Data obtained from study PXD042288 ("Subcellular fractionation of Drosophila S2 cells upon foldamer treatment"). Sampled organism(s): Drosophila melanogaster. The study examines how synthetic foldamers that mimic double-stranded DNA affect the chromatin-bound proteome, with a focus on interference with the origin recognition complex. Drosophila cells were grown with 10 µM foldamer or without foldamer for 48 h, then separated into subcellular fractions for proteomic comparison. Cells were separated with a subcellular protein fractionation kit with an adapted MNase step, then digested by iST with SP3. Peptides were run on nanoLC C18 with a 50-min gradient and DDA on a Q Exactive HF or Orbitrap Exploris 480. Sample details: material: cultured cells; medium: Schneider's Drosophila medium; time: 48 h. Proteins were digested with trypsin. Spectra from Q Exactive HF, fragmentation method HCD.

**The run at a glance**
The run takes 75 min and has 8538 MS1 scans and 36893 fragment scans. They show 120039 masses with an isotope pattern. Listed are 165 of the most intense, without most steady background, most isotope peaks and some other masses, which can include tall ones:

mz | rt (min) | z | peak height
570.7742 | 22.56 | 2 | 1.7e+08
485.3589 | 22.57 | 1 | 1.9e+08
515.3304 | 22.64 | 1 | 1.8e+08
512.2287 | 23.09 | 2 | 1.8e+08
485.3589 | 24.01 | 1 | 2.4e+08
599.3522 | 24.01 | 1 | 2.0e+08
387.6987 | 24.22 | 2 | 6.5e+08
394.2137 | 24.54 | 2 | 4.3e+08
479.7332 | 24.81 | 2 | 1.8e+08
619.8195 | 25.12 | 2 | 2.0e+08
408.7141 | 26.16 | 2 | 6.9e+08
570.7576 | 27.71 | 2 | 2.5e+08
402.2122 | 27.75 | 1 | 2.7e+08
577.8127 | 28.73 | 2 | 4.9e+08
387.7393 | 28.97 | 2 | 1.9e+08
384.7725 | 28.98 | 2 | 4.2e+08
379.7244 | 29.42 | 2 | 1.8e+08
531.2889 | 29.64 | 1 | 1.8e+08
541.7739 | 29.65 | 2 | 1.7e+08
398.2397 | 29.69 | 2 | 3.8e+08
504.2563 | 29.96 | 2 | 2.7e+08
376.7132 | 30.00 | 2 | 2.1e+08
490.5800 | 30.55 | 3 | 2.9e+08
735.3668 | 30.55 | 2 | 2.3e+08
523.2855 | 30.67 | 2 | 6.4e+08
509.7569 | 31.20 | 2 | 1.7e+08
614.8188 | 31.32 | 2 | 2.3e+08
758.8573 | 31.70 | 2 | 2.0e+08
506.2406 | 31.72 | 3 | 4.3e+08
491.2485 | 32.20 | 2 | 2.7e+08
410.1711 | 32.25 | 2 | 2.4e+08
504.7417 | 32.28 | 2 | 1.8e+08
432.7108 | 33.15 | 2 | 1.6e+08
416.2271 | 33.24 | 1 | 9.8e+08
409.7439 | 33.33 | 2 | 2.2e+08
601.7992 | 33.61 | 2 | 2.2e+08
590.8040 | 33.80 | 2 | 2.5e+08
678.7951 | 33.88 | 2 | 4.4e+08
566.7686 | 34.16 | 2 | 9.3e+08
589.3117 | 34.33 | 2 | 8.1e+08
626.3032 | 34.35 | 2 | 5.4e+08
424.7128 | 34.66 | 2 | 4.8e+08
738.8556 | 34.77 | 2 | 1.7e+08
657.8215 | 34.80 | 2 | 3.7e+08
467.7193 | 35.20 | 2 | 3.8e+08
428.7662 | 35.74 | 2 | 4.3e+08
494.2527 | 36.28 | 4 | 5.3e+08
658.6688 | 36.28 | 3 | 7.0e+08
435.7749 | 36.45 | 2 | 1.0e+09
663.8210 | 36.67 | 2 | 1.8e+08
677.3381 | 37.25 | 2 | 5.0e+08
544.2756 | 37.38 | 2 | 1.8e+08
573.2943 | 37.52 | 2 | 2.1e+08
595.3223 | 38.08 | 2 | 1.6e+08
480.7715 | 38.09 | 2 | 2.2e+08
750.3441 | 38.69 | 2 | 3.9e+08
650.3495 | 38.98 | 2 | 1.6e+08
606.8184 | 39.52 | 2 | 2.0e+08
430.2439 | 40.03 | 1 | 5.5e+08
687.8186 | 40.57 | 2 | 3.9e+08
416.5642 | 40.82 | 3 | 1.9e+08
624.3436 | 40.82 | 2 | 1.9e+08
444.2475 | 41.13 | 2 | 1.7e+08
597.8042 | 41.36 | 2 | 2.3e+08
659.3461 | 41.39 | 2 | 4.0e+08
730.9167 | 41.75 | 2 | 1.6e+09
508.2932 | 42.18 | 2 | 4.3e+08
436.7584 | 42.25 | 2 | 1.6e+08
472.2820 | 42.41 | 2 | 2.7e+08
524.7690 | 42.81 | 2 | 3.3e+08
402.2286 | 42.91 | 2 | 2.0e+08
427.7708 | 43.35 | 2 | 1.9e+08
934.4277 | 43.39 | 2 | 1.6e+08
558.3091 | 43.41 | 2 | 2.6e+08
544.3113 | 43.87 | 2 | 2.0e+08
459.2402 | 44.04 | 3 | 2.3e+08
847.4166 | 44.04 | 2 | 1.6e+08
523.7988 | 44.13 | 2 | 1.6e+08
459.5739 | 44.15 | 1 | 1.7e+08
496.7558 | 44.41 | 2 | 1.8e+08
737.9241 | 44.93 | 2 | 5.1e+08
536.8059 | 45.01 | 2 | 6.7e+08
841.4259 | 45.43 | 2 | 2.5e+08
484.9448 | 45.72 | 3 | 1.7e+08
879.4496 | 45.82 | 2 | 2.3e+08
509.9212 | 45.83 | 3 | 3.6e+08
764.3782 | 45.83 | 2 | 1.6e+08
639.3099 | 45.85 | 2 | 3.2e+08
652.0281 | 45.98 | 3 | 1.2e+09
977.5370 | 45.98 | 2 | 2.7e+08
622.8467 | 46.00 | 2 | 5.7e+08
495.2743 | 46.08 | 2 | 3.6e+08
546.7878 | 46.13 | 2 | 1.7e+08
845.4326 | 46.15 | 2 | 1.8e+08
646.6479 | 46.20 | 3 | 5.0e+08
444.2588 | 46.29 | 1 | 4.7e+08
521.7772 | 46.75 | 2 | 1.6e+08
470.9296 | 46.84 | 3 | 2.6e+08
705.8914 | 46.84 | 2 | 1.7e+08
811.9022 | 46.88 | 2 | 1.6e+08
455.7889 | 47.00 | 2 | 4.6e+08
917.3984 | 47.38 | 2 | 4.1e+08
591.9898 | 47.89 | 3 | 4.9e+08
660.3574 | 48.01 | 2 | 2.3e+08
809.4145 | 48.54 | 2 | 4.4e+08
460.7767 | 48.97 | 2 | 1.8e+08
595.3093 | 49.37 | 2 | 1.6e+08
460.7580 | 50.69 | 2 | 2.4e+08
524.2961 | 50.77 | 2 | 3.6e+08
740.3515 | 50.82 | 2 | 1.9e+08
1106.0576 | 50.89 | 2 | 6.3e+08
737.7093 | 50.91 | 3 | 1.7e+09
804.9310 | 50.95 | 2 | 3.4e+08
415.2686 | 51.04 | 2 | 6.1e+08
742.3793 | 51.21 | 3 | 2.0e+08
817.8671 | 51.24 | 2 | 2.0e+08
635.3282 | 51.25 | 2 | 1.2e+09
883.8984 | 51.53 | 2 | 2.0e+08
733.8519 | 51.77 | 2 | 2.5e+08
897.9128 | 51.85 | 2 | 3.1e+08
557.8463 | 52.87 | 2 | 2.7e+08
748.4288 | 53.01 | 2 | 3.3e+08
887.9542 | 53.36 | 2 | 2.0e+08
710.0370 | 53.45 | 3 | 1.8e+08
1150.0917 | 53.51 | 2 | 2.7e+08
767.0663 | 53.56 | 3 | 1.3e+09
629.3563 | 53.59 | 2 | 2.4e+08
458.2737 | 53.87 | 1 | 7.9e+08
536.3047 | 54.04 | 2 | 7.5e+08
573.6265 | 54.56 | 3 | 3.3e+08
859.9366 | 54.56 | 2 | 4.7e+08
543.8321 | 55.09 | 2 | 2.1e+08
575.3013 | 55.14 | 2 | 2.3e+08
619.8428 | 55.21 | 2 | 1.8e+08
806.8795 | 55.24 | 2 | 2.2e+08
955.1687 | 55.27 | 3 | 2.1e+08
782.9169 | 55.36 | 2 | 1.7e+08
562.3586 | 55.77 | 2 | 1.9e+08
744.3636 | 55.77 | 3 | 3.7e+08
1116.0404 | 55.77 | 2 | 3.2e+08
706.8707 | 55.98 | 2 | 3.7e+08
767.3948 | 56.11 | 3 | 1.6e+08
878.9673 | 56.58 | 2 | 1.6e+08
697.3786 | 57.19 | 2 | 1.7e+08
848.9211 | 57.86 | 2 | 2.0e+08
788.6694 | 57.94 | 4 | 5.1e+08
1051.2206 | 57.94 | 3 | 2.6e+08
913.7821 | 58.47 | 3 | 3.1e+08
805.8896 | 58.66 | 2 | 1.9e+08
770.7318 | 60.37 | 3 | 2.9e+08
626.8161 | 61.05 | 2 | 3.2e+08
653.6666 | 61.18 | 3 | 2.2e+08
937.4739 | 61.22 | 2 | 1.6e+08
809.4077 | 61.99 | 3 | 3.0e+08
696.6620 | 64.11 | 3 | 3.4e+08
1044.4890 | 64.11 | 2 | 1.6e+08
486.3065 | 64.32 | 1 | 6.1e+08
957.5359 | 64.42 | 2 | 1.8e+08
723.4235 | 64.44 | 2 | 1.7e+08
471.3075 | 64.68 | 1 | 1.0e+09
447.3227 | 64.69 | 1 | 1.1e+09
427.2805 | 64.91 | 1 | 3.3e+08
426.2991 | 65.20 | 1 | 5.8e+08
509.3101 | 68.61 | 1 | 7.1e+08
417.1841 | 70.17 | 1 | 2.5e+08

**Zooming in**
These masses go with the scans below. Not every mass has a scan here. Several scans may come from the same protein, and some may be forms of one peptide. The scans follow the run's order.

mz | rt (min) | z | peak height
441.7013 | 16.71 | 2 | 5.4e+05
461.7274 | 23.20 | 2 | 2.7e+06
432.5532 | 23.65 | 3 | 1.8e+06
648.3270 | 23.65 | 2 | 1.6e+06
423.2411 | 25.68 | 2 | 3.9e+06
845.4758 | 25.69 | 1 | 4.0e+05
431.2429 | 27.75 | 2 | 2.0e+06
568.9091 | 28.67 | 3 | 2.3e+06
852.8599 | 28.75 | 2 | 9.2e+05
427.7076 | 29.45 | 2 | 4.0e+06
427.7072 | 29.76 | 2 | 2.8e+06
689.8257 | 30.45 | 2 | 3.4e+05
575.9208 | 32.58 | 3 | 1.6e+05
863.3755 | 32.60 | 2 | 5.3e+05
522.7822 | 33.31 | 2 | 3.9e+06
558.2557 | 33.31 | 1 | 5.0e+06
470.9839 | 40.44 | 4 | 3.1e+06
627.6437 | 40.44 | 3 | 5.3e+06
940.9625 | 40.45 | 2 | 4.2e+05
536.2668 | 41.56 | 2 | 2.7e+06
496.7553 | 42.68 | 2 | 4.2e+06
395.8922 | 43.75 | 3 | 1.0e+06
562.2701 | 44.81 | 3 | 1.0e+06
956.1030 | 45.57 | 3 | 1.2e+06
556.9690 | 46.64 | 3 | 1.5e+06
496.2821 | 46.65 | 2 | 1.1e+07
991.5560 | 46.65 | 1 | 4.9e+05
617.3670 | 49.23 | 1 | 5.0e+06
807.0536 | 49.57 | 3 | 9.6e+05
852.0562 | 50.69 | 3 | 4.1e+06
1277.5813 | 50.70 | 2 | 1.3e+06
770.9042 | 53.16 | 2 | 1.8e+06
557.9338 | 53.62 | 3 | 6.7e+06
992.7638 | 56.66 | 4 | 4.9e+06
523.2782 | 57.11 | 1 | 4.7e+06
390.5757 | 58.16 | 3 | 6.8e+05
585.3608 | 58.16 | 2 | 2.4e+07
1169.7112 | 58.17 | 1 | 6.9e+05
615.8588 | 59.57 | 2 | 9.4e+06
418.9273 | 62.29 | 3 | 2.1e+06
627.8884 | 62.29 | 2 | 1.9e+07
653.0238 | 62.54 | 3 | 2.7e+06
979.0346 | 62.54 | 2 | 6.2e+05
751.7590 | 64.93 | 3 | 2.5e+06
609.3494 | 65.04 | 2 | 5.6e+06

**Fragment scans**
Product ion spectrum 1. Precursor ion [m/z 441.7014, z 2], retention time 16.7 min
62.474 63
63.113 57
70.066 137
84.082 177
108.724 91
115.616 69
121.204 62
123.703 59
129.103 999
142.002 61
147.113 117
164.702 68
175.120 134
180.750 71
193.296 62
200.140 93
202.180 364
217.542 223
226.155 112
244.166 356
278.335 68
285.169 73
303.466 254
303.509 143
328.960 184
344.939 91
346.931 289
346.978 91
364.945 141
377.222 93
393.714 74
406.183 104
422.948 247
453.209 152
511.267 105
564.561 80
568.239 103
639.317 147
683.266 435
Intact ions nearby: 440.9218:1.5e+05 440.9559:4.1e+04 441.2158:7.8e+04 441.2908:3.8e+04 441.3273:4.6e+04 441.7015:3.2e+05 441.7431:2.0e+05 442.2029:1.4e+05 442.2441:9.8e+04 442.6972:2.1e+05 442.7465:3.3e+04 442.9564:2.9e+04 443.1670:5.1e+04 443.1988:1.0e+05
Assigned peaks:
- 175.120: y1 +R
- 453.209: y3 +YD
- 568.239: y4 +D
- 683.266: y5 +D
- 406.183: y6^2 +K
- 200.140: b2 +AK
- 84.082: imm(K-NH3)
ID: AKDDYDR (confidence 0.98)

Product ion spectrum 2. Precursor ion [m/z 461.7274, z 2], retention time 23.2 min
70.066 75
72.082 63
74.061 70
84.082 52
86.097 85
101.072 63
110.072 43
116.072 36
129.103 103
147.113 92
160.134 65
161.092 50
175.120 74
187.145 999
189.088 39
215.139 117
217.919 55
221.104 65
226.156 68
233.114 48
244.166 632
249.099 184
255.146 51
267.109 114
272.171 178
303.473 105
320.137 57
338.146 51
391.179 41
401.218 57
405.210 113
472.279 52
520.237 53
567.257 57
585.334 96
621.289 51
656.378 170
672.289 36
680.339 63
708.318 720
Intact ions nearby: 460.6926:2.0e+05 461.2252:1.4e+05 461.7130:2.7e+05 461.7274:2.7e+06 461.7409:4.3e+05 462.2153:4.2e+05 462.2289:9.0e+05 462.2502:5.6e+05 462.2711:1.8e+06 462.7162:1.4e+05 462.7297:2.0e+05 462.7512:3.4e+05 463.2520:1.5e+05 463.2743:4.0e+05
Assigned peaks:
- 175.120: y1 +R
- 405.210: y3 +TE
- 520.237: y4 +D
- 621.289: y5 +T
- 708.318: y6 +S
- 215.139: b2 +TI
- 74.061: a1
- 187.145: a2
- 161.092: int. ST-CO
- 189.088: int. ST
- 86.097: imm(L/I)
ID: TISTDTER (confidence 0.99)

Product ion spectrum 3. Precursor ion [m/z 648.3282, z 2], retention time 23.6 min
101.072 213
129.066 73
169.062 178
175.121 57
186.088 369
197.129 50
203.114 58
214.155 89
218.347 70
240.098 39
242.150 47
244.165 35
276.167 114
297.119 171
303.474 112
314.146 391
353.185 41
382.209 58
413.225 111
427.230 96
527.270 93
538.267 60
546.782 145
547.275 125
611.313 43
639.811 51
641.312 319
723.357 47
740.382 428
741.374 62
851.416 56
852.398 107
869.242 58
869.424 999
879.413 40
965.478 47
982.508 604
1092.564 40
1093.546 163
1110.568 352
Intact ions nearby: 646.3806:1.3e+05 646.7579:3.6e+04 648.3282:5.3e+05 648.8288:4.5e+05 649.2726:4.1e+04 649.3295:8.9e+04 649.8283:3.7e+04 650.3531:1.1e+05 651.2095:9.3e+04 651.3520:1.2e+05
Assigned peaks:
- 175.121: y1 +R
- 276.167: y2 +T
- 413.225: y3 +H
- 527.270: y4 +N
- 641.312: y5 +N
- 740.382: y6 +V
- 869.424: y7 +E
- 982.508: y8 +I
- 1110.568: y9 +Q
- 186.088: b2 +GQ
- 314.146: b3 +Q
- 427.230: b4 +I
- 723.357: y6-NH3
- 851.416: y7-H2O
- 852.398: y7-NH3
- 965.478: y8-NH3
- 1092.564: y9-H2O
- 1093.546: y9-NH3
- 546.782: y9-H2O^2
- 547.275: y9-NH3^2
- 169.062: b2-NH3
- 297.119: b3-NH3
- 538.267: b5-H2O
- 639.811: prec-NH3^2
- 214.155: int. QI-CO
- 242.150: int. QI
- 101.072: imm(Q)
ID: GQQIEVNNHTR (confidence 0.99)

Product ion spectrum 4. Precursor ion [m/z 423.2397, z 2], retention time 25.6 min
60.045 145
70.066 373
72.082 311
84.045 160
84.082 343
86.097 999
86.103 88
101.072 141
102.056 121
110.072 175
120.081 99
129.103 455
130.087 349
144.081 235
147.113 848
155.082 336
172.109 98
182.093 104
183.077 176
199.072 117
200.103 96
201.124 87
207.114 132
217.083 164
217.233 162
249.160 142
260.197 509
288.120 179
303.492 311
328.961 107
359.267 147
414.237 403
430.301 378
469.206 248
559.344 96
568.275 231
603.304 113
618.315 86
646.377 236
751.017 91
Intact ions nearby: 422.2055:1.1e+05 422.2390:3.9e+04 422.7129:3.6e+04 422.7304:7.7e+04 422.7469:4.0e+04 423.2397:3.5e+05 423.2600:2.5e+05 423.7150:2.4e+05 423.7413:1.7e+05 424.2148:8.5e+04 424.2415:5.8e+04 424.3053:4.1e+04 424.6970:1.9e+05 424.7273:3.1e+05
Assigned peaks:
- 147.113: y1 +K
- 260.197: y2 +L
- 359.267: y3 +V
- 430.301: y4 +A
- 559.344: y5 +E
- 646.377: y6 +S
- 200.103: b2 +QA
- 129.103: y1-H2O
- 130.087: y1-NH3
- 182.093: b2-H2O
- 183.077: b2-NH3
- 469.206: b5-H2O
- 568.275: b6-H2O
- 101.072: a1
- 172.109: a2
- 414.237: prec-H2O^2
- 199.072: int. SE-H2O
- 217.083: int. SE
- 288.120: int. ASE
- 60.045: imm(S)
- 72.082: imm(V)
- 84.045: imm(E-H2O)
- 84.082: imm(K-NH3)
- 86.097: imm(L/I)
- 102.056: imm(E)
ID: QASEAVLK (confidence 0.99)

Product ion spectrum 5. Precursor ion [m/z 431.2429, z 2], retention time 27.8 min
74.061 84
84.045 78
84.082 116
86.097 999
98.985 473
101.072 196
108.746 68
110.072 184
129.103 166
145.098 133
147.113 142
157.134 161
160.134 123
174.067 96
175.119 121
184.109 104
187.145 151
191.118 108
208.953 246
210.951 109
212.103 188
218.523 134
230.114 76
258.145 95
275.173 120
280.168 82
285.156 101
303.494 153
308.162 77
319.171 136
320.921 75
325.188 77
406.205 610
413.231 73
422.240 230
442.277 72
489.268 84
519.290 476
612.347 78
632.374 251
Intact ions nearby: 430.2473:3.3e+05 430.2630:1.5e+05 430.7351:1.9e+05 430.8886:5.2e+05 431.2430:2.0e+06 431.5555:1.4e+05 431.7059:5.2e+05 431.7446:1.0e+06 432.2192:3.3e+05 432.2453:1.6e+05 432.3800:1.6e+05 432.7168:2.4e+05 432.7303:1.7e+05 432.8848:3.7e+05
Assigned peaks:
- 175.119: y1 +R
- 319.171: y3 +GS
- 406.205: y4 +S
- 519.290: y5 +L
- 632.374: y6 +I
- 230.114: b2 +QT
- 212.103: b2-H2O
- 325.188: b3-H2O
- 101.072: a1
- 422.240: prec-H2O^2
- 258.145: int. LSG
- 74.061: imm(T)
- 84.045: imm(Q-NH3)
- 86.097: imm(L/I)
ID: QTILSGSR (confidence 0.99)

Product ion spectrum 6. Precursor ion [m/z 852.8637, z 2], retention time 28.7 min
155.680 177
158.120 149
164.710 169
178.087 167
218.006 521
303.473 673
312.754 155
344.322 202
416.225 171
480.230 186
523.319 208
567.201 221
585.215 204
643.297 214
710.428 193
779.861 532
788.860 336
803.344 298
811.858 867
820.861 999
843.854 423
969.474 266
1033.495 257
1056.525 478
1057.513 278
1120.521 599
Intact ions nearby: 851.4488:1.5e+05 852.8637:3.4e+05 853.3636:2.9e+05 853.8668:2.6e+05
Assigned peaks:
- 480.230: y4
- 643.297: y5 +Y
- 1033.495: y8 +NYI
- 1120.521: y9 +S
- 585.215: b5
- 1056.525: y9-CH4SO
- 567.201: b5-H2O
- 843.854: prec-H2O^2
ID: EM[Oxidation]NGHSNYIYSM[Oxidation]AR (confidence 0.90)

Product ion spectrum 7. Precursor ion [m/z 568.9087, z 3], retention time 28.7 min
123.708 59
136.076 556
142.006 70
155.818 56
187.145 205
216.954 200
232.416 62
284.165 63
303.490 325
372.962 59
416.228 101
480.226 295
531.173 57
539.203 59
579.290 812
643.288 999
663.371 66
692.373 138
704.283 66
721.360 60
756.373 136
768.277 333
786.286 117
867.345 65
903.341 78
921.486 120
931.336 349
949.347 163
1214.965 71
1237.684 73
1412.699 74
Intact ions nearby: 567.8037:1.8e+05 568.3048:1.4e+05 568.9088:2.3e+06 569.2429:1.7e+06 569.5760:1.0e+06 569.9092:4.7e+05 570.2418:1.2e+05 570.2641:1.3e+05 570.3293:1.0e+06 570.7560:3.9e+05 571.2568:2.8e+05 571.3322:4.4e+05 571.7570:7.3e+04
Assigned peaks:
- 480.226: y4
- 643.288: y5 +Y
- 756.373: y6 +I
- 786.286: b7
- 949.347: b8 +Y
- 416.228: y4-CH4SO
- 579.290: y5-CH4SO
- 692.373: y6-CH4SO
- 768.277: b7-H2O
- 931.336: b8-H2O
- 136.076: imm(Y)
ID: EM[Oxidation]NGHSNYIYSM[Oxidation]AR (confidence 0.90)

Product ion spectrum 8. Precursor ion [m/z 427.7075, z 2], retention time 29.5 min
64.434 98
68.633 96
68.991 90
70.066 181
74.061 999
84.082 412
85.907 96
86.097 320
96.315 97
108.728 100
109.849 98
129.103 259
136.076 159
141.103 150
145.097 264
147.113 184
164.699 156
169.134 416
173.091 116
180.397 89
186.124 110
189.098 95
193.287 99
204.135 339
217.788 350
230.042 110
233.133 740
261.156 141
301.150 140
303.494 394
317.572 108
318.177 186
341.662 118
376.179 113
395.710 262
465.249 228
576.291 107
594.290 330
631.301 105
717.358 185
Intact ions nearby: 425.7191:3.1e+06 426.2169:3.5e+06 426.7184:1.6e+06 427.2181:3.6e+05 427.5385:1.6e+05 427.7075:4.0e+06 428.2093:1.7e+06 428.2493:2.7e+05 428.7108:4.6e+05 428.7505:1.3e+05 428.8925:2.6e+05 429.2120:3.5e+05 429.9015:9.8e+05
Assigned peaks:
- 147.113: y1 +K
- 204.135: y2 +G
- 318.177: y3 +N
- 465.249: y4 +F
- 594.290: y5 +E
- 129.103: y1-H2O
- 186.124: y2-H2O
- 301.150: y3-NH3
- 233.133: a2
- 395.710: prec-CH4SO^2
- 84.082: imm(K-NH3)
- 86.097: imm(L/I)
ID: M[Oxidation]IEFNGK (confidence 0.99)

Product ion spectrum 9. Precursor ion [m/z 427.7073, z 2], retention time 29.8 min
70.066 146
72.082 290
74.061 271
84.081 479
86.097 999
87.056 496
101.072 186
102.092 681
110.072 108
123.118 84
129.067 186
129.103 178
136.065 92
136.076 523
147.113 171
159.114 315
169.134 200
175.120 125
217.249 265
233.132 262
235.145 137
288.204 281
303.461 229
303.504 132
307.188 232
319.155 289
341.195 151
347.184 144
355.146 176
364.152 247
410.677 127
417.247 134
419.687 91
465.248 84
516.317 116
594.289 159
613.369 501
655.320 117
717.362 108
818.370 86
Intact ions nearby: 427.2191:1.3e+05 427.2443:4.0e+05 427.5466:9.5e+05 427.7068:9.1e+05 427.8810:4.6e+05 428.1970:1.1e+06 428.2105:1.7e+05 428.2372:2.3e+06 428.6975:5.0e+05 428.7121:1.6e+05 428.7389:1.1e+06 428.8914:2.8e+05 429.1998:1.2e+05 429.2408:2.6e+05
The same precursor as scan 8 and at about the same time. The peaks in common include that scan's y1, y4 and y5.
Assigned peaks:
- 147.113: y1 +K
- 465.248: y4 +FNG
- 594.289: y5 +E
- 129.103: y1-H2O
- 233.132: a2
- 84.081: imm(K-NH3)
- 86.097: imm(L/I)
- 87.056: imm(N)
ID: M[Oxidation]IEFNGK (confidence 0.95)

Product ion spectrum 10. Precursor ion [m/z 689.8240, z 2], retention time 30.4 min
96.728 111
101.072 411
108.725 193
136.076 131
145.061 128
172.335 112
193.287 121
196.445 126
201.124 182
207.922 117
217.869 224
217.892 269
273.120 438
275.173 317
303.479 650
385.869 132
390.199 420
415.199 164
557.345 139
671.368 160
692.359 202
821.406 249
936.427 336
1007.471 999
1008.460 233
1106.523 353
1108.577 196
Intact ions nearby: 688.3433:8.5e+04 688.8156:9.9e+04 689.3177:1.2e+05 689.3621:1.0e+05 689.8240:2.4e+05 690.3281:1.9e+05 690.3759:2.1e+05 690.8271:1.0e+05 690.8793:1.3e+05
Assigned peaks:
- 692.359: y6
- 821.406: y7 +E
- 936.427: y8 +D
- 1007.471: y9 +A
- 145.061: b2 +SG
- 273.120: b3 +Q
- 101.072: imm(Q)
ID: SGQVADESLESTR (confidence 0.99)

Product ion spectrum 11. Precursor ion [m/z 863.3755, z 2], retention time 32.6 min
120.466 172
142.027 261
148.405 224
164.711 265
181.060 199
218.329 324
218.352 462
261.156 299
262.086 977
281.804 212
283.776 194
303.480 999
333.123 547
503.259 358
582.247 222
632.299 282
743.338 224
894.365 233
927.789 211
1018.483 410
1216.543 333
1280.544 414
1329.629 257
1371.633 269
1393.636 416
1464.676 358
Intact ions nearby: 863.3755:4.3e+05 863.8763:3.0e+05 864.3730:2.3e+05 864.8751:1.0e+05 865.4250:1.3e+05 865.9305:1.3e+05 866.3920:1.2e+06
Assigned peaks:
- 261.156: y2 +NK
- 503.259: y4 +NQ
- 632.299: y5 +E
- 1018.483: y9
- 1280.544: y11 +DM[Oxidation]
- 1393.636: y12 +L
- 1464.676: y13 +A
- 262.086: b2 +NM[Oxidation]
- 333.123: b3 +A
- 1216.543: y11-CH4SO
- 1329.629: y12-CH4SO
ID: NM[Oxidation]ALDM[Oxidation]GSELENQNK (confidence 0.99)

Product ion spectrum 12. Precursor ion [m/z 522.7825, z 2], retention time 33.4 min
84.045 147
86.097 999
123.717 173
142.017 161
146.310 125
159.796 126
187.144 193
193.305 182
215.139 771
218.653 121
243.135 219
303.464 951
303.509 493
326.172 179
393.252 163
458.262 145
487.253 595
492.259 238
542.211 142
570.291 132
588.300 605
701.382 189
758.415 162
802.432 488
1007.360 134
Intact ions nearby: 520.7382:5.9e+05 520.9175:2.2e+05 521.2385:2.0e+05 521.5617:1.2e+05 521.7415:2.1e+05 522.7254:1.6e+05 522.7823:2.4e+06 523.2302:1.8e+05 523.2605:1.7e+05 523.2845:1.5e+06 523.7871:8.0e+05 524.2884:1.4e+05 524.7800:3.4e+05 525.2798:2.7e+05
Assigned peaks:
- 487.253: y4
- 588.300: y5 +T
- 701.382: y6 +I
- 802.432: y7 +T
- 458.262: y8^2 +L
- 243.135: b2 +EL
- 570.291: y5-H2O
- 326.172: b3-H2O
- 215.139: a2
- 84.045: imm(E-H2O)
- 86.097: imm(L/I)
ID: ELTITPQDK (confidence 0.99)

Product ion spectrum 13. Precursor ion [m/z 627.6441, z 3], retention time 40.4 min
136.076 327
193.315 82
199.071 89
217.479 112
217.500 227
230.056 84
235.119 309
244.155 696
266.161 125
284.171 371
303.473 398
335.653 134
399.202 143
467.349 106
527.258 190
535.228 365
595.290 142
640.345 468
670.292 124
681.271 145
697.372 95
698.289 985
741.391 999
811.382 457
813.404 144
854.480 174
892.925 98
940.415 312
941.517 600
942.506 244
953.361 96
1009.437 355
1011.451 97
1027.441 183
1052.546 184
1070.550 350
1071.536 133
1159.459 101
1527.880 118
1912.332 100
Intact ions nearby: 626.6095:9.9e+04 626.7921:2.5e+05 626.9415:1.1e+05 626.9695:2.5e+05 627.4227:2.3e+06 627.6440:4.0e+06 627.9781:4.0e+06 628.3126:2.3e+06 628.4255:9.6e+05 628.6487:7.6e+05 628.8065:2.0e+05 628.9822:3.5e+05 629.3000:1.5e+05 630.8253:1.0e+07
Assigned peaks:
- 284.171: y2 +HK
- 399.202: y3 +D
- 527.258: y4 +Q
- 640.345: y5 +L
- 741.391: y6 +T
- 854.480: y7 +L
- 941.517: y8 +S
- 1070.550: y9 +E
- 595.290: y15^3
- 235.119: b2 +PH
- 535.228: b5 +GNE
- 698.289: b6 +Y
- 811.382: b7 +L
- 940.415: b8 +E
- 1027.441: b9 +S
- 266.161: y2-H2O
- 1052.546: y9-H2O
- 681.271: b6-NH3
- 1009.437: b9-H2O
- 670.292: a6
- 136.076: imm(Y)
ID: PHGNEYLESLTLQDHK (confidence 0.99)

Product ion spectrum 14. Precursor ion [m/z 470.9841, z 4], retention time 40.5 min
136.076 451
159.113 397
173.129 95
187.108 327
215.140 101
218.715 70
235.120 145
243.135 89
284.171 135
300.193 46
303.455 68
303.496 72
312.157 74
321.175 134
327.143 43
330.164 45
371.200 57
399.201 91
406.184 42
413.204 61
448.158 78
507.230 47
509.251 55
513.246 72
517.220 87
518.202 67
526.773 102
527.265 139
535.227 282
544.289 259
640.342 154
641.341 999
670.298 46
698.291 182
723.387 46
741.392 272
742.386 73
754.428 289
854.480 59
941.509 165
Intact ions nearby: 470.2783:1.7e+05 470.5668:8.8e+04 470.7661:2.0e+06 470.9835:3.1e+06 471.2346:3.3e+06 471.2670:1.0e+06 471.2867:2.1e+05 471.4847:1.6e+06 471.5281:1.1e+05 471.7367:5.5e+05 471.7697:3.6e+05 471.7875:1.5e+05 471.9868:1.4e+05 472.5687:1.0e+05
The same neutral mass as scan 13, at another charge and at about the same time. Recurring here: scan 13's b6, y2, y3, y4, y5, y6, y7 and y8.
Assigned peaks:
- 284.171: y2 +HK
- 399.201: y3 +D
- 527.265: y4 +Q
- 640.342: y5 +L
- 741.392: y6 +T
- 371.200: y6^2
- 854.480: y7 +L
- 941.509: y8 +S
- 235.120: b2 +PH
- 406.184: b4 +GN
- 535.227: b5 +E
- 698.291: b6 +Y
- 509.251: y4-H2O
- 723.387: y6-H2O
- 526.773: y9-H2O^2
- 517.220: b5-H2O
- 518.202: b5-NH3
- 507.230: a5
- 670.298: a6
- 215.140: int. LT
- 243.135: int. LE
- 136.076: imm(Y)
ID: PHGNEYLESLTLQDHK (confidence 0.99)

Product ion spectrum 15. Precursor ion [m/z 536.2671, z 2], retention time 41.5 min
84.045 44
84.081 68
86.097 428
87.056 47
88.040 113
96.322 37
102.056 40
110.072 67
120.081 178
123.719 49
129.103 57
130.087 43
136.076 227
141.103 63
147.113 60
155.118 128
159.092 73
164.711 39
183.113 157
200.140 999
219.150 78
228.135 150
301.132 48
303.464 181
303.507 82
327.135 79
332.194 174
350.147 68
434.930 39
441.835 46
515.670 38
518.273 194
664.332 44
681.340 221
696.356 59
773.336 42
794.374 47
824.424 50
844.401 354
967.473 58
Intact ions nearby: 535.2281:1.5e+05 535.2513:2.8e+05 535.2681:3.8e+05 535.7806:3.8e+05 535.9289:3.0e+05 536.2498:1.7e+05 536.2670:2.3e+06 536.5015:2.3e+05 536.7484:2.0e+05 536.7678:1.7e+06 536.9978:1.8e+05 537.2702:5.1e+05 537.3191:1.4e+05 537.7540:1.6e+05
Assigned peaks:
- 147.113: y1 +K
- 332.194: y3 +NA
- 518.273: y4 +W
- 681.340: y5 +Y
- 844.401: y6 +Y
- 228.135: b2 +NI
- 129.103: y1-H2O
- 130.087: y1-NH3
- 87.056: a1
- 200.140: a2
- 301.132: int. WN
- 327.135: int. YY
- 84.081: imm(K-NH3)
- 86.097: imm(L/I)
- 136.076: imm(Y)
- 159.092: imm(W)
ID: NIYYWNAK (confidence 0.99)

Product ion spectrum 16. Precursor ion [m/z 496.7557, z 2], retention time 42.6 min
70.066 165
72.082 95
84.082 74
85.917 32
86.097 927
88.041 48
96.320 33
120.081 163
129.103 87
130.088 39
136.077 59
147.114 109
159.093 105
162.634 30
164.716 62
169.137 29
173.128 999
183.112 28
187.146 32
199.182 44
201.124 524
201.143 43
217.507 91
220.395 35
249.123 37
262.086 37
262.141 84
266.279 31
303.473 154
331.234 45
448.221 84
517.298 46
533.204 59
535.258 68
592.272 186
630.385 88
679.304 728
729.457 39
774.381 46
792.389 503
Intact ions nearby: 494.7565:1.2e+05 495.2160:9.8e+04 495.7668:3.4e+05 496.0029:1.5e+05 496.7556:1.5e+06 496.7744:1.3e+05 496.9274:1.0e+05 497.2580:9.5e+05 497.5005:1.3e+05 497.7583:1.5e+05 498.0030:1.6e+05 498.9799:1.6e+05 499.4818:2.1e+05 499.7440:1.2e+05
Assigned peaks:
- 147.114: y1 +K
- 262.141: y2 +D
- 448.221: y3 +W
- 535.258: y4 +S
- 592.272: y5 +G
- 679.304: y6 +S
- 792.389: y7 +I
- 201.124: b2 +SL
- 129.103: y1-H2O
- 130.088: y1-NH3
- 774.381: y7-H2O
- 183.112: b2-H2O
- 173.128: a2
- 84.082: imm(K-NH3)
- 86.097: imm(L/I)
- 88.041: imm(D)
- 159.093: imm(W)
ID: SLISGSWDK (confidence 0.99)
Likely also present: M[Oxidation]NVLADALK, charge 2, m/z 495.77; its peaks: b2 262.086, y3 331.234, y5 517.298, y6 630.385, y7 729.457

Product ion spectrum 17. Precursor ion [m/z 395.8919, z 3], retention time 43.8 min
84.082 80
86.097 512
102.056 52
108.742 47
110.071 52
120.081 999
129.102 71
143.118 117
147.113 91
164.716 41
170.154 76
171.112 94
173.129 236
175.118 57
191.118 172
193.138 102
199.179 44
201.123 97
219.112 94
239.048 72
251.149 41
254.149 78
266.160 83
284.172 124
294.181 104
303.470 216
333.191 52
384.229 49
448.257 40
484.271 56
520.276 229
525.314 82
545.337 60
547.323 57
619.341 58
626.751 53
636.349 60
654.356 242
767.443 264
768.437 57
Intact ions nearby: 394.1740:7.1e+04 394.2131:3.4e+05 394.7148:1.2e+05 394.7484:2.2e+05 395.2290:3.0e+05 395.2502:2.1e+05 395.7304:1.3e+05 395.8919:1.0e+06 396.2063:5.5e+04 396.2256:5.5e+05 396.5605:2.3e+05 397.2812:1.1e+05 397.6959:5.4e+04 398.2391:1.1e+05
Assigned peaks:
- 147.113: y1 +K
- 284.172: y2 +H
- 525.314: y4 +QL
- 654.356: y5 +E
- 767.443: y6 +I
- 384.229: y6^2
- 294.181: y7^3 +L
- 219.112: b2 +FA
- 520.276: b9^2
- 129.102: y1-H2O
- 266.160: y2-H2O
- 636.349: y5-H2O
- 191.118: a2
- 173.129: int. SL-CO
- 201.123: int. SL
- 251.149: int. LH
- 84.082: imm(K-NH3)
- 86.097: imm(L/I)
- 102.056: imm(E)
- 110.071: imm(H)
- 120.081: imm(F)
ID: FASLIEQLHK (confidence 0.99)

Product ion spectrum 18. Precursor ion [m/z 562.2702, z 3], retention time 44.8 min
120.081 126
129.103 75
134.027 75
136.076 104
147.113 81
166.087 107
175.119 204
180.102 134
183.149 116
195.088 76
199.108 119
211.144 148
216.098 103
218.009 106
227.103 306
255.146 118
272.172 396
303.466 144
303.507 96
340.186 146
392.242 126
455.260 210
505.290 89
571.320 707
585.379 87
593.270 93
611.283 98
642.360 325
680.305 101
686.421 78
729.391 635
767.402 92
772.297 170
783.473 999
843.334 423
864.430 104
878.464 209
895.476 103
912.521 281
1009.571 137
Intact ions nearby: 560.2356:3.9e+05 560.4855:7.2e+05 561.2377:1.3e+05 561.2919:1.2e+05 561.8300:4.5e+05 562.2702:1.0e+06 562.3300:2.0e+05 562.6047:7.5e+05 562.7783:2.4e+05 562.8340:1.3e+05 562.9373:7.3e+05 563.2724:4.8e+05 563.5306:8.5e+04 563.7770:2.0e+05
Assigned peaks:
- 175.119: y1 +R
- 272.172: y2 +P
- 571.320: y5 +GLE
- 642.360: y6 +A
- 729.391: y7 +S
- 195.088: b2 +GH
- 611.283: b6
- 772.297: b7 +C[+58.0055]
- 843.334: b8 +A
- 255.146: y2-NH3
- 593.270: b6-H2O
- 199.108: int. EP-CO
- 216.098: int. SAG
- 227.103: int. EP
ID: GHESTVC[+58.0055]ALSAGLEPR (confidence 0.90)
Likely also present: LPEPTTVLPR, charge 2, m/z 561.83; its peaks: b2 211.144, b3 340.186, y6 686.421, y7 783.473, y8 912.521, y9 1009.571

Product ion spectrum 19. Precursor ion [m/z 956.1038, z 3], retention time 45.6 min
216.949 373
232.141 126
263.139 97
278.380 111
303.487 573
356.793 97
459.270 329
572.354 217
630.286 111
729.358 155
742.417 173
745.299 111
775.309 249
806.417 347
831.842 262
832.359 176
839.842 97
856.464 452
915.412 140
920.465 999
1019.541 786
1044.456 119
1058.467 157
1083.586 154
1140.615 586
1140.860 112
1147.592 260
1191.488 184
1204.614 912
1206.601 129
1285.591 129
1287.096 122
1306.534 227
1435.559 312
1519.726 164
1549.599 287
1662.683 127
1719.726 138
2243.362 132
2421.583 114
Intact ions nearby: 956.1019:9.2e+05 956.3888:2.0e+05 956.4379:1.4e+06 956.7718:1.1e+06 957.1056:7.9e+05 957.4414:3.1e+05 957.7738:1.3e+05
Assigned peaks:
- 459.270: y4
- 572.354: y5 +L
- 806.417: y7 +SM[Oxidation]
- 920.465: y8 +N
- 1019.541: y9 +V
- 1147.592: y10 +Q
- 1204.614: y11 +G
- 915.412: b8
- 1044.456: b9 +E
- 1191.488: b10 +M[Oxidation]
- 1306.534: b11 +D
- 1435.559: b12 +E
- 1549.599: b13 +N
- 775.309: b13^2
- 1662.683: b14 +L
- 831.842: b14^2
- 1719.726: b15 +G
- 742.417: y7-CH4SO
- 856.464: y8-CH4SO
- 1083.586: y10-CH4SO
- 1140.615: y11-CH4SO
ID: ITNDAREDEM[Oxidation]DENLGQVNSM[Oxidation]LGNLR (confidence 0.99)

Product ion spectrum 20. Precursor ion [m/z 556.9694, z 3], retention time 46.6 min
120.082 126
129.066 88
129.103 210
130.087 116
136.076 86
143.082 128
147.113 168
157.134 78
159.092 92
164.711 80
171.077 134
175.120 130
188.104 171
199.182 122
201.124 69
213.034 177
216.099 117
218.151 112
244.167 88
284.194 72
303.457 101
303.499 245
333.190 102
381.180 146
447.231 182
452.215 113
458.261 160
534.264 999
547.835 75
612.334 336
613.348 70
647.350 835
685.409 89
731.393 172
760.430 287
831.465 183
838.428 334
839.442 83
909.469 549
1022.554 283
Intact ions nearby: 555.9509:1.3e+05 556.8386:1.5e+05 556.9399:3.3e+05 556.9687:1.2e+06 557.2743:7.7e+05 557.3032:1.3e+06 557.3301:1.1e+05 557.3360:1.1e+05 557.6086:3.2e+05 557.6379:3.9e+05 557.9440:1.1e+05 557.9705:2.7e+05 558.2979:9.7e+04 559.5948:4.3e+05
Assigned peaks:
- 175.120: y1 +R
- 333.190: y3 +GT
- 447.231: y4 +N
- 534.264: y5 +S
- 647.350: y6 +L
- 760.430: y7 +L
- 831.465: y8 +A
- 458.261: b4
- 612.334: b6 +PG
- 838.428: b8 +PE
- 909.469: b9 +A
- 1022.554: b10 +L
- 201.124: int. LS
- 381.180: int. PGPE
- 452.215: int. PGPEA
ID: KTDLPGPEALLSNGTR (confidence 0.99)

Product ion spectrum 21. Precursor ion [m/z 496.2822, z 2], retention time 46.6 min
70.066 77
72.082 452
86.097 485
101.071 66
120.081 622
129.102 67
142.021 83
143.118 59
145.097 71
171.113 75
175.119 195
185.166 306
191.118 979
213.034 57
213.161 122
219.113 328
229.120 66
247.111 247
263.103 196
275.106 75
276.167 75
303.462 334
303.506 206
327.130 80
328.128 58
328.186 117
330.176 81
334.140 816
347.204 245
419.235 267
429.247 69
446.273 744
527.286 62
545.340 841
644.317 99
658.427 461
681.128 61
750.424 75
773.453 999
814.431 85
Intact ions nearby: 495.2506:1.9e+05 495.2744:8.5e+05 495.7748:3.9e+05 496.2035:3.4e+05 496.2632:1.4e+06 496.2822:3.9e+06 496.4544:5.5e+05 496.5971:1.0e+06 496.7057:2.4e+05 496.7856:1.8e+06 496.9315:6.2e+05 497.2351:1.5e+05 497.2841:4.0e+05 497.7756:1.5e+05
Assigned peaks:
- 175.119: y1 +R
- 276.167: y2 +T
- 347.204: y3 +A
- 446.273: y4 +V
- 545.340: y5 +V
- 658.427: y6 +L
- 773.453: y7 +D
- 219.113: b2 +AF
- 334.140: b3 +D
- 330.176: y3-NH3
- 429.247: y4-NH3
- 191.118: a2
- 143.118: int. VA-CO
- 171.113: int. VA
- 185.166: int. LV-CO
- 213.161: int. LV
- 229.120: int. DL
- 263.103: int. FD
- 328.186: int. DLV
- 72.082: imm(V)
- 86.097: imm(L/I)
- 120.081: imm(F)
ID: AFDLVVATR (confidence 0.99)

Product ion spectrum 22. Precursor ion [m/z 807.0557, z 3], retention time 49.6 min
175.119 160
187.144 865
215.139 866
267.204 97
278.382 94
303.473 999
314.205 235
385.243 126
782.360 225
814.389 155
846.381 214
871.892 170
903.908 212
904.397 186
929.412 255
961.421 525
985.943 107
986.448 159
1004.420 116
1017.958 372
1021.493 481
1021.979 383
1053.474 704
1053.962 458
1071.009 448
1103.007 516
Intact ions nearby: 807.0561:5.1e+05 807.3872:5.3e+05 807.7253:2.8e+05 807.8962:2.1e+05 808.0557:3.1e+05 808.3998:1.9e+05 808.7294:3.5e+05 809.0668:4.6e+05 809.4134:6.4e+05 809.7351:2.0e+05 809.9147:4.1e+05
Assigned peaks:
- 175.119: y1 +R
- 1021.493: y8
- 782.360: y13^2
- 846.381: y14^2 +Q
- 903.908: y15^2 +D
- 961.421: y16^2 +D
- 1017.958: y17^2 +L
- 1053.474: y18^2 +A
- 1103.007: y19^2 +V
- 215.139: b2 +TL
- 314.205: b3 +V
- 385.243: b4 +A
- 814.389: y14-CH4SO^2
- 929.412: y16-CH4SO^2
- 1071.009: y19-CH4SO^2
- 187.144: a2
ID: TLVALDDQGEQLDRIEEGM[Oxidation]DR (confidence 0.90)

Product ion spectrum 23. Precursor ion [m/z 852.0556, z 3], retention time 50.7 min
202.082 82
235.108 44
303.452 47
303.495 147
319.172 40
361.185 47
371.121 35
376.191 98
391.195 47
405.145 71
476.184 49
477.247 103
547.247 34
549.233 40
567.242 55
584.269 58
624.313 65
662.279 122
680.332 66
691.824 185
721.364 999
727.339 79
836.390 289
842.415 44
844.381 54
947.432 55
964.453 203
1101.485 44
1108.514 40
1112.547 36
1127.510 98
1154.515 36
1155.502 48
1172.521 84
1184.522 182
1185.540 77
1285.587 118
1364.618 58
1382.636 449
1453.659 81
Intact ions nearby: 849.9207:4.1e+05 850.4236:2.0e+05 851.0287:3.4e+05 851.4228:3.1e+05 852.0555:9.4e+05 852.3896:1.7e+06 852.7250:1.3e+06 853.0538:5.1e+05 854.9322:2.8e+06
Assigned peaks:
- 319.172: y3 +GSR
- 376.191: y4 +G
- 477.247: y5 +T
- 624.313: y6 +F
- 721.364: y7 +P
- 361.185: y7^2
- 836.390: y8 +D
- 964.453: y9 +Q
- 1127.510: y10 +Y
- 1184.522: y11 +G
- 1285.587: y12 +T
- 1382.636: y13 +P
- 691.824: y13^2
- 1453.659: y14 +A
- 727.339: y14^2
- 202.082: b2 +NS
- 584.269: b6
- 844.381: b8 +LM[Oxidation]
- 1101.485: b10 +EQ
- 1172.521: b11 +A
- 947.432: y9-NH3
- 1364.618: y13-H2O
- 371.121: b4-NH3
- 567.242: b6-NH3
- 680.332: b7-NH3
- 1154.515: b11-H2O
- 1155.502: b11-NH3
- 405.145: int. M[Oxidation]EQ
- 476.184: int. M[Oxidation]EQA
- 547.247: int. PTGYQ
- 662.279: int. PTGYQD
ID: NSEGPVLM[Oxidation]EQAPTGYQDPFTGGSR (confidence 0.99)

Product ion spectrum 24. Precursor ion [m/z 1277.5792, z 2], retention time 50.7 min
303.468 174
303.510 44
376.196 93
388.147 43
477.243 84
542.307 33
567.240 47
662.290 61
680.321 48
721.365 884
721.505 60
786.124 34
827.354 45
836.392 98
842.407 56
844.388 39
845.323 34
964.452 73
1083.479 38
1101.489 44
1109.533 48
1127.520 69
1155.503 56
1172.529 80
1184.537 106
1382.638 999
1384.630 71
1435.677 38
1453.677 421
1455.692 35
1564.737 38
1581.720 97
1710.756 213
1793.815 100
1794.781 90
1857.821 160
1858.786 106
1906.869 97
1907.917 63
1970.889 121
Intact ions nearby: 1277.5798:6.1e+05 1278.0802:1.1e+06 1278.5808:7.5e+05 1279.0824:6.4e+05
Same neutral mass as scan 23, at another charge and at about the same time. The peaks in common include scan 23's y5, y7, y8, y9, y10, y11, y13 and y14.
Assigned peaks:
- 376.196: y4
- 477.243: y5 +T
- 721.365: y7 +PF
- 836.392: y8 +D
- 964.452: y9 +Q
- 1127.520: y10 +Y
- 1184.537: y11 +G
- 1382.638: y13 +PT
- 1453.677: y14 +A
- 1581.720: y15 +Q
- 1857.821: y17 +M[Oxidation]E
- 1970.889: y18 +L
- 388.147: b4
- 844.388: b8
- 1101.489: b10 +EQ
- 1172.529: b11 +A
- 1435.677: y14-H2O
- 1793.815: y17-CH4SO
- 567.240: b6-NH3
- 680.321: b7-NH3
- 827.354: b8-NH3
- 1083.479: b10-H2O
- 1155.503: b11-NH3
ID: NSEGPVLM[Oxidation]EQAPTGYQDPFTGGSR (confidence 0.99)

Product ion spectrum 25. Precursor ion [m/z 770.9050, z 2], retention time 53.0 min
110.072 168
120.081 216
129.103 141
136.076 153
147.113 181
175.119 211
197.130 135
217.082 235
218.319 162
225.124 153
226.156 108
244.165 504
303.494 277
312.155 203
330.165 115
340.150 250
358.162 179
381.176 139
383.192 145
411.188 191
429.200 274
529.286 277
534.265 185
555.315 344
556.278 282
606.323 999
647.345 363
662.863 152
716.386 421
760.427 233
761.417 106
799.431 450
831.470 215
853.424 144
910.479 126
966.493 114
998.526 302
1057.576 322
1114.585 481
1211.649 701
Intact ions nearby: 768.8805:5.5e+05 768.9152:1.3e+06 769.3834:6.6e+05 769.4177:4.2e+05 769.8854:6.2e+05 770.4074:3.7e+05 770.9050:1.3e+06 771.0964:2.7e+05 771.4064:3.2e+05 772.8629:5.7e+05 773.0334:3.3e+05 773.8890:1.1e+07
Compared with scan 20, the neutral mass is about 128.09 Da lighter. Shared peaks include scan 20's y1, y5, y6, y7 and y8. Shifted by that mass: that scan's b4 to 330.165 (b3 here).
Assigned peaks:
- 175.119: y1 +R
- 534.265: y5
- 647.345: y6 +L
- 760.427: y7 +L
- 831.470: y8 +A
- 1057.576: y10 +PE
- 529.286: y10^2
- 1114.585: y11 +G
- 1211.649: y12 +P
- 606.323: y12^2
- 662.863: y13^2 +L
- 217.082: b2 +TD
- 330.165: b3 +L
- 312.155: b3-H2O
- 381.176: int. PGPE
- 383.192: int. DLPG
ID: TDLPGPEALLSNGTR (confidence 0.99)

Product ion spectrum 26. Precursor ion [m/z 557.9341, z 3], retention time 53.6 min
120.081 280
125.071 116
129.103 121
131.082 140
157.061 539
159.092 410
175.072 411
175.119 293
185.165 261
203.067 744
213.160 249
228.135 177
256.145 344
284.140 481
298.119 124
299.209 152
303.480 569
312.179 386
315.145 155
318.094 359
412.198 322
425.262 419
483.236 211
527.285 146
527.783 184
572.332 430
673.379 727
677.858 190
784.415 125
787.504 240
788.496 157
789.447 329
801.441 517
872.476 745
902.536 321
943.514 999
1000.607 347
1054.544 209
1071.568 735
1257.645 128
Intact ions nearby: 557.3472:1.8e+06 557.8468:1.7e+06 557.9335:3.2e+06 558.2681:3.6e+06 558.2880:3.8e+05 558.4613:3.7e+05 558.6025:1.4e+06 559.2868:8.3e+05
Assigned peaks:
- 175.119: y1 +R
- 312.179: y2 +H
- 425.262: y3 +I
- 572.332: y4 +F
- 673.379: y5 +T
- 801.441: y6 +Q
- 872.476: y7 +A
- 943.514: y8 +A
- 1071.568: y9 +Q
- 1257.645: y10 +W
- 677.858: y11^2 +P
- 203.067: b2 +SD
- 318.094: b3 +D
- 784.415: y6-NH3
- 1054.544: y9-NH3
- 527.285: y9-H2O^2
- 175.072: a2
- 256.145: int. PW-CO
- 284.140: int. PW
- 315.145: int. WQ
- 412.198: int. PWQ
- 483.236: int. PWQA
- 120.081: imm(F)
- 159.092: imm(W)
- 527.783: y9-H2O^2 iso1
ID: SDDPWQAAQTFIHR (confidence 0.99)

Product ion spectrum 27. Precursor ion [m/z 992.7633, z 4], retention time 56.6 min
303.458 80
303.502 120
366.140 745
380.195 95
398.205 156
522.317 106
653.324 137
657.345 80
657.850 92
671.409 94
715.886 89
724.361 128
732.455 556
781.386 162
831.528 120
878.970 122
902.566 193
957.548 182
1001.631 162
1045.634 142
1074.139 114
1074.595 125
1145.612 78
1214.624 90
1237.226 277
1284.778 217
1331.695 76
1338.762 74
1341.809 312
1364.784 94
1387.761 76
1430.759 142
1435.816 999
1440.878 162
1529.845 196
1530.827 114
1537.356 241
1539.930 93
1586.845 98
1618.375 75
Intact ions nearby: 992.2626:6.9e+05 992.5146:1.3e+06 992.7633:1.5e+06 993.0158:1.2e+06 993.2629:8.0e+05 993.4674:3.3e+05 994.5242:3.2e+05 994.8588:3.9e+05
Assigned peaks: -
ID: no confident match

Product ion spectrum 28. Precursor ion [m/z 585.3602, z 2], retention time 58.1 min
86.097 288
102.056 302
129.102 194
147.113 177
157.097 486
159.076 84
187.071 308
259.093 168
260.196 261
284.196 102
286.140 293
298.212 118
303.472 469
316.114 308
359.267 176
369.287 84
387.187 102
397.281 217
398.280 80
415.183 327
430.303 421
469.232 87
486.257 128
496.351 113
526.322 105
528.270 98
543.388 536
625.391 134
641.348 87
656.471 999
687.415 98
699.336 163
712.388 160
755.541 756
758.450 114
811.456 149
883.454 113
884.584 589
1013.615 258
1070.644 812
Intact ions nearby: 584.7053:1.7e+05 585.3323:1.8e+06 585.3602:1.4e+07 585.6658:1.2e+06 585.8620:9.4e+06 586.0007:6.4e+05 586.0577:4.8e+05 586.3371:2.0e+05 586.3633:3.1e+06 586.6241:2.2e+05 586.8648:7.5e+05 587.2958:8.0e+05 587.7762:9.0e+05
Assigned peaks:
- 147.113: y1 +K
- 260.196: y2 +I
- 359.267: y3 +V
- 430.303: y4 +A
- 543.388: y5 +L
- 656.471: y6 +L
- 755.541: y7 +V
- 884.584: y8 +E
- 1013.615: y9 +E
- 1070.644: y10 +G
- 157.097: b2 +VG
- 286.140: b3 +E
- 415.183: b4 +E
- 811.456: b8
- 129.102: a2
- 387.187: a4
- 159.076: int. GE-CO
- 187.071: int. GE
- 259.093: int. EE
- 284.196: int. LAV
- 298.212: int. LLA
- 316.114: int. GEE
- 397.281: int. VLLA
- 86.097: imm(L/I)
- 102.056: imm(E)
ID: VGEEVLLAVIK (confidence 0.99)
Likely also present: KNTPEEIALATVQALR, charge 3, m/z 585.33; its peaks: y6 687.415, b6 699.336, y7 758.450, b8 883.454

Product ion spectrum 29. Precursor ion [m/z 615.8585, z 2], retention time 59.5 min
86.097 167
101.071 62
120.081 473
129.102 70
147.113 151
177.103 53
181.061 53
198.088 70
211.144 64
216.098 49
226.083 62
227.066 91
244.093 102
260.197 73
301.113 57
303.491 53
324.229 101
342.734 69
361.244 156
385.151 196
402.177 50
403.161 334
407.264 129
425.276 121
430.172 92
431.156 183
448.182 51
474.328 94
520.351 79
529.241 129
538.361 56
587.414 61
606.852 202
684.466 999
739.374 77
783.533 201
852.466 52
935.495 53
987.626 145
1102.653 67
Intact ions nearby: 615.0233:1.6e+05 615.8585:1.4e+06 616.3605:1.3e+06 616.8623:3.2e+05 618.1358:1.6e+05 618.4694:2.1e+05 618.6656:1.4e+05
Assigned peaks:
- 147.113: y1 +K
- 260.197: y2 +L
- 361.244: y3 +T
- 474.328: y4 +L
- 587.414: y5 +L
- 684.466: y6 +P
- 342.734: y6^2
- 783.533: y7 +V
- 987.626: y9 +GF
- 1102.653: y10 +D
- 244.093: b2 +QD
- 301.113: b3 +G
- 448.182: b4 +F
- 129.102: y1-H2O
- 226.083: b2-H2O
- 227.066: b2-NH3
- 430.172: b4-H2O
- 431.156: b4-NH3
- 529.241: b5-H2O
- 739.374: b7-H2O
- 852.466: b8-H2O
- 101.071: a1
- 216.098: a2
- 606.852: prec-H2O^2
- 211.144: int. PL
- 324.229: int. PLL
- 425.276: int. PLLT
- 538.361: int. PLLTL
- 86.097: imm(L/I)
- 120.081: imm(F)
ID: QDGFVPLLTLK (confidence 0.99)

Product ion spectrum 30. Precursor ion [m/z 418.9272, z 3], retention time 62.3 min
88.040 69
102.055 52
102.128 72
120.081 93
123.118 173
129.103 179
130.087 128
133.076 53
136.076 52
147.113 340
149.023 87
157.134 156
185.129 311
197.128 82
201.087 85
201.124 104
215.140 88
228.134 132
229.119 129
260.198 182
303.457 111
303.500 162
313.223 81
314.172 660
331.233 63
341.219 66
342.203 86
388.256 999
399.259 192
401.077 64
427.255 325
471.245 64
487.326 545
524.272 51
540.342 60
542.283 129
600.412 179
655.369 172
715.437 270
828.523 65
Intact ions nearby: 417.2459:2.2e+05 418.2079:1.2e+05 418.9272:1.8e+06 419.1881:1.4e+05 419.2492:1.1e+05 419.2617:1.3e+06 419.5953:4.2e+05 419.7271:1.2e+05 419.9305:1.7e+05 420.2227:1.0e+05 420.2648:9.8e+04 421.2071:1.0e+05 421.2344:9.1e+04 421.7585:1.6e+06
Assigned peaks:
- 147.113: y1 +K
- 260.198: y2 +I
- 331.233: y3 +A
- 388.256: y4 +G
- 487.326: y5 +V
- 600.412: y6 +L
- 715.437: y7 +D
- 828.523: y8 +I
- 185.129: b2 +LA
- 314.172: b3 +E
- 427.255: b4 +I
- 540.342: b5 +I
- 655.369: b6 +D
- 129.103: y1-H2O
- 130.087: y1-NH3
- 313.223: y3-H2O
- 157.134: a2
- 399.259: a4
- 201.087: int. AE
- 201.124: int. ID-CO
- 228.134: int. VGA
- 229.119: int. ID
- 341.219: int. LVGA
- 342.203: int. IID
- 471.245: int. EIID
- 88.040: imm(D)
- 102.055: imm(E)
ID: LAEIIDLVGAIK (confidence 0.99)

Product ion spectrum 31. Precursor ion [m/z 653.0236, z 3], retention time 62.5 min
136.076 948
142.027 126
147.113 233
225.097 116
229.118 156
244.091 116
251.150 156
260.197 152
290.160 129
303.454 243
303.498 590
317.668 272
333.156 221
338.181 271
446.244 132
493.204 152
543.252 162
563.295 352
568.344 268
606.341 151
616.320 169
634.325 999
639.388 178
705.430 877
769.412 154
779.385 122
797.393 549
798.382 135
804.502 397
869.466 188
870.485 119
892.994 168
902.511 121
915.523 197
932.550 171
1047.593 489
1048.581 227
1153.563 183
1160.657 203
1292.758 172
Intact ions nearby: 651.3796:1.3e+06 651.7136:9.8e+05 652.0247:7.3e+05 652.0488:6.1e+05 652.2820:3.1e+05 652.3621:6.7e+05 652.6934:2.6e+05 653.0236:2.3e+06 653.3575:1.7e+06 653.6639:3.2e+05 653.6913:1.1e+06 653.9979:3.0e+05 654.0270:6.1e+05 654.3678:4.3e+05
Assigned peaks:
- 147.113: y1 +K
- 260.197: y2 +I
- 705.430: y6
- 804.502: y7 +V
- 932.550: y8 +Q
- 1047.593: y9 +D
- 1160.657: y10 +L
- 225.097: b2 +HS
- 338.181: b3 +L
- 563.295: b5 +PQ
- 634.325: b6 +A
- 317.668: b6^2
- 797.393: b7 +Y
- 1153.563: b10 +LDQ
- 915.523: y8-NH3
- 616.320: b6-H2O
- 779.385: b7-H2O
- 229.118: int. LD
- 244.091: int. DQ
- 333.156: int. ANF
- 136.076: imm(Y)
ID: HSLPQAYLDQVANFIIK (confidence 0.99)

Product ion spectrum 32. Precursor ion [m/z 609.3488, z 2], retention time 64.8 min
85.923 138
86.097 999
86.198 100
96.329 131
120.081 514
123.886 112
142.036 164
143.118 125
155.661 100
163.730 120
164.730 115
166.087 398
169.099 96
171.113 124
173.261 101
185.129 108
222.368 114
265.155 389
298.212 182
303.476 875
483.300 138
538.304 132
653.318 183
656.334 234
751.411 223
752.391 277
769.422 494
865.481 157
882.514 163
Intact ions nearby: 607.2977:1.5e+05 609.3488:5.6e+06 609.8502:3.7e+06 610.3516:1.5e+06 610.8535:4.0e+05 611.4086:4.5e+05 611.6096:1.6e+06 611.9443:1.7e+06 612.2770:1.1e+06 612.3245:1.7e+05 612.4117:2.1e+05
Assigned peaks:
- 166.087: y1 +F
- 265.155: y2 +V
- 656.334: b7
- 769.422: b8 +L
- 882.514: b9 +L
- 751.411: b8-H2O
- 752.391: b8-NH3
- 865.481: b9-NH3
- 143.118: int. AV-CO
- 171.113: int. AV
- 185.129: int. AL
- 298.212: int. ALL
- 86.097: imm(L/I)
- 120.081: imm(F)
ID: VNSVGQALLAVF (confidence 0.90)

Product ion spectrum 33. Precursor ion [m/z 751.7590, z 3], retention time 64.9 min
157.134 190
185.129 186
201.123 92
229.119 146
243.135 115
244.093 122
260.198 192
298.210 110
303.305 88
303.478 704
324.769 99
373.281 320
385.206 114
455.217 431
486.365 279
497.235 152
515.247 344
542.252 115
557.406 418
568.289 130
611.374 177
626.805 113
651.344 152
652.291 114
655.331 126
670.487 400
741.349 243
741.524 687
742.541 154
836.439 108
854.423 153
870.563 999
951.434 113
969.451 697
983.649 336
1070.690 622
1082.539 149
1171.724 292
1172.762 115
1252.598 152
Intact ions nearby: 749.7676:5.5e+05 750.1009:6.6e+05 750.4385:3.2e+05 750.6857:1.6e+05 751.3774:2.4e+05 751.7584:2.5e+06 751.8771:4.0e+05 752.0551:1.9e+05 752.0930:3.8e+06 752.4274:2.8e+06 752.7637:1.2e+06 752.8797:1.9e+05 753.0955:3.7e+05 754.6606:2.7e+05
Assigned peaks:
- 260.198: y2 +LK
- 373.281: y3 +L
- 486.365: y4 +I
- 557.406: y5 +A
- 670.487: y6 +L
- 741.524: y7 +A
- 870.563: y8 +E
- 983.649: y9 +L
- 1070.690: y10 +S
- 1171.724: y11 +T
- 185.129: b2 +LA
- 515.247: b5 +DQS
- 741.349: b7 +PE
- 854.423: b8 +L
- 969.451: b9 +D
- 1082.539: b10 +L
- 497.235: b5-H2O
- 951.434: b9-H2O
- 1252.598: b12-H2O
- 157.134: a2
- 201.123: int. SL
- 229.119: int. LD
- 243.135: int. EL
- 244.093: int. DQ
- 385.206: int. EALA
- 455.217: int. PELD
ID: LADQSPELDLTSLEALAILLK (confidence 0.99)

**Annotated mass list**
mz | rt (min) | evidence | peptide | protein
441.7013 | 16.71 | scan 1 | AKDDYDR | HmgD
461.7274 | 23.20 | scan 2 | TISTDTER | Akap200
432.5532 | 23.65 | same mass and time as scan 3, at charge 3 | GQQIEVNNHTR | Akap200
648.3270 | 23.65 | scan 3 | GQQIEVNNHTR | Akap200
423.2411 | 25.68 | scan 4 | QASEAVLK | Plap
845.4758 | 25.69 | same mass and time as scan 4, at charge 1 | QASEAVLK | Plap
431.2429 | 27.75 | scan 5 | QTILSGSR | Plap
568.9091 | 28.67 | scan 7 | EM[Oxidation]NGHSNYIYSM[Oxidation]AR | Plap
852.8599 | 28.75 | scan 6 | EM[Oxidation]NGHSNYIYSM[Oxidation]AR | Plap
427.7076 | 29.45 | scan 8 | M[Oxidation]IEFNGK | Plap
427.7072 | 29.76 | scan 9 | M[Oxidation]IEFNGK | Plap
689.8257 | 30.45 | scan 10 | SGQVADESLESTR | Snap24
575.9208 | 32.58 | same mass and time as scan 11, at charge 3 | NM[Oxidation]ALDM[Oxidation]GSELENQNK | Snap24
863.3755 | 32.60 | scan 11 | NM[Oxidation]ALDM[Oxidation]GSELENQNK | Snap24
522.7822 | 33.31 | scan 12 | ELTITPQDK | Plap
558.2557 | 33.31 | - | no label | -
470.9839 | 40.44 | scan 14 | PHGNEYLESLTLQDHK | Plap
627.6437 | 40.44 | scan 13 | PHGNEYLESLTLQDHK | Plap
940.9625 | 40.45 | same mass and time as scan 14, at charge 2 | PHGNEYLESLTLQDHK | Plap
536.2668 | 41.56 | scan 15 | NIYYWNAK | Plap
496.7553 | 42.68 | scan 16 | SLISGSWDK | Plap
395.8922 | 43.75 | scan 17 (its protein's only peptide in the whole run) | FASLIEQLHK | par-6 (rests on one peptide)
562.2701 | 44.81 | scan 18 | GHESTVC[+58.0055]ALSAGLEPR | Plap
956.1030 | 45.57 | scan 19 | ITNDAREDEM[Oxidation]DENLGQVNSM[Oxidation]LGNLR | Snap24
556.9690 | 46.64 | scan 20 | KTDLPGPEALLSNGTR | Plap
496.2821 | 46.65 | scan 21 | AFDLVVATR | Plap
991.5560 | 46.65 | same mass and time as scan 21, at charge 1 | AFDLVVATR | Plap
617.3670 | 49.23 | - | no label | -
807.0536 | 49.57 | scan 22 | TLVALDDQGEQLDRIEEGM[Oxidation]DR | Snap24
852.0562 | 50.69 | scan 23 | NSEGPVLM[Oxidation]EQAPTGYQDPFTGGSR | Plap
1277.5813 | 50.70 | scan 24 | NSEGPVLM[Oxidation]EQAPTGYQDPFTGGSR | Plap
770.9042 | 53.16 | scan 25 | TDLPGPEALLSNGTR | Plap
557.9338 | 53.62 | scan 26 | SDDPWQAAQTFIHR | Plap
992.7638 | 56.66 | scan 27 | no label | -
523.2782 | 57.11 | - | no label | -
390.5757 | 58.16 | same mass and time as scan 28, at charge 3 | VGEEVLLAVIK | Plap
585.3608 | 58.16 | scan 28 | VGEEVLLAVIK | Plap
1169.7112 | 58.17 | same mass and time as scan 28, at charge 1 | VGEEVLLAVIK | Plap
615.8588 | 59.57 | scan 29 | QDGFVPLLTLK | Plap
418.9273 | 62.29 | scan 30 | LAEIIDLVGAIK | Plap
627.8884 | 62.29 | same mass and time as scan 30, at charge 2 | LAEIIDLVGAIK | Plap
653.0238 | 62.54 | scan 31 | HSLPQAYLDQVANFIIK | Plap
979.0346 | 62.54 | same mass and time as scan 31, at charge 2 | HSLPQAYLDQVANFIIK | Plap
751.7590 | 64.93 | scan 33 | LADQSPELDLTSLEALAILLK | Plap
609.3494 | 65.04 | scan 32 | VNSVGQALLAVF | Plap

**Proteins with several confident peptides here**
- Scans 2 and 3: 2 peptides of A kinase anchor protein 200, isoform D (Akap200, Q86BM5). These scans cover residues 340-350 and 384-391 of its 837 residues.
- Scans 4, 5, 6, 7, 8, 9, 12, 13, 14, 15, 16, 18, 20, 21, 23, 24, 25, 26, 28, 29, 30, 31, 32 and 33: 20 peptides of Phospholipase A2 activator protein, isoform A (Plap, Q9VPY2). These scans cover residues 35-42, 51-66, 95-130, 175-182, 228-241, 311-327, 340-355, 428-482, 550-556, 564-595, 666-677, 763-771 and 776-787 of its 787 residues.
- Scans 10, 11, 19 and 22: 4 peptides of Synaptosomal-associated protein (Snap24, Q9VH76). These scans cover residues 20-32, 48-68 and 144-183 of its 212 residues.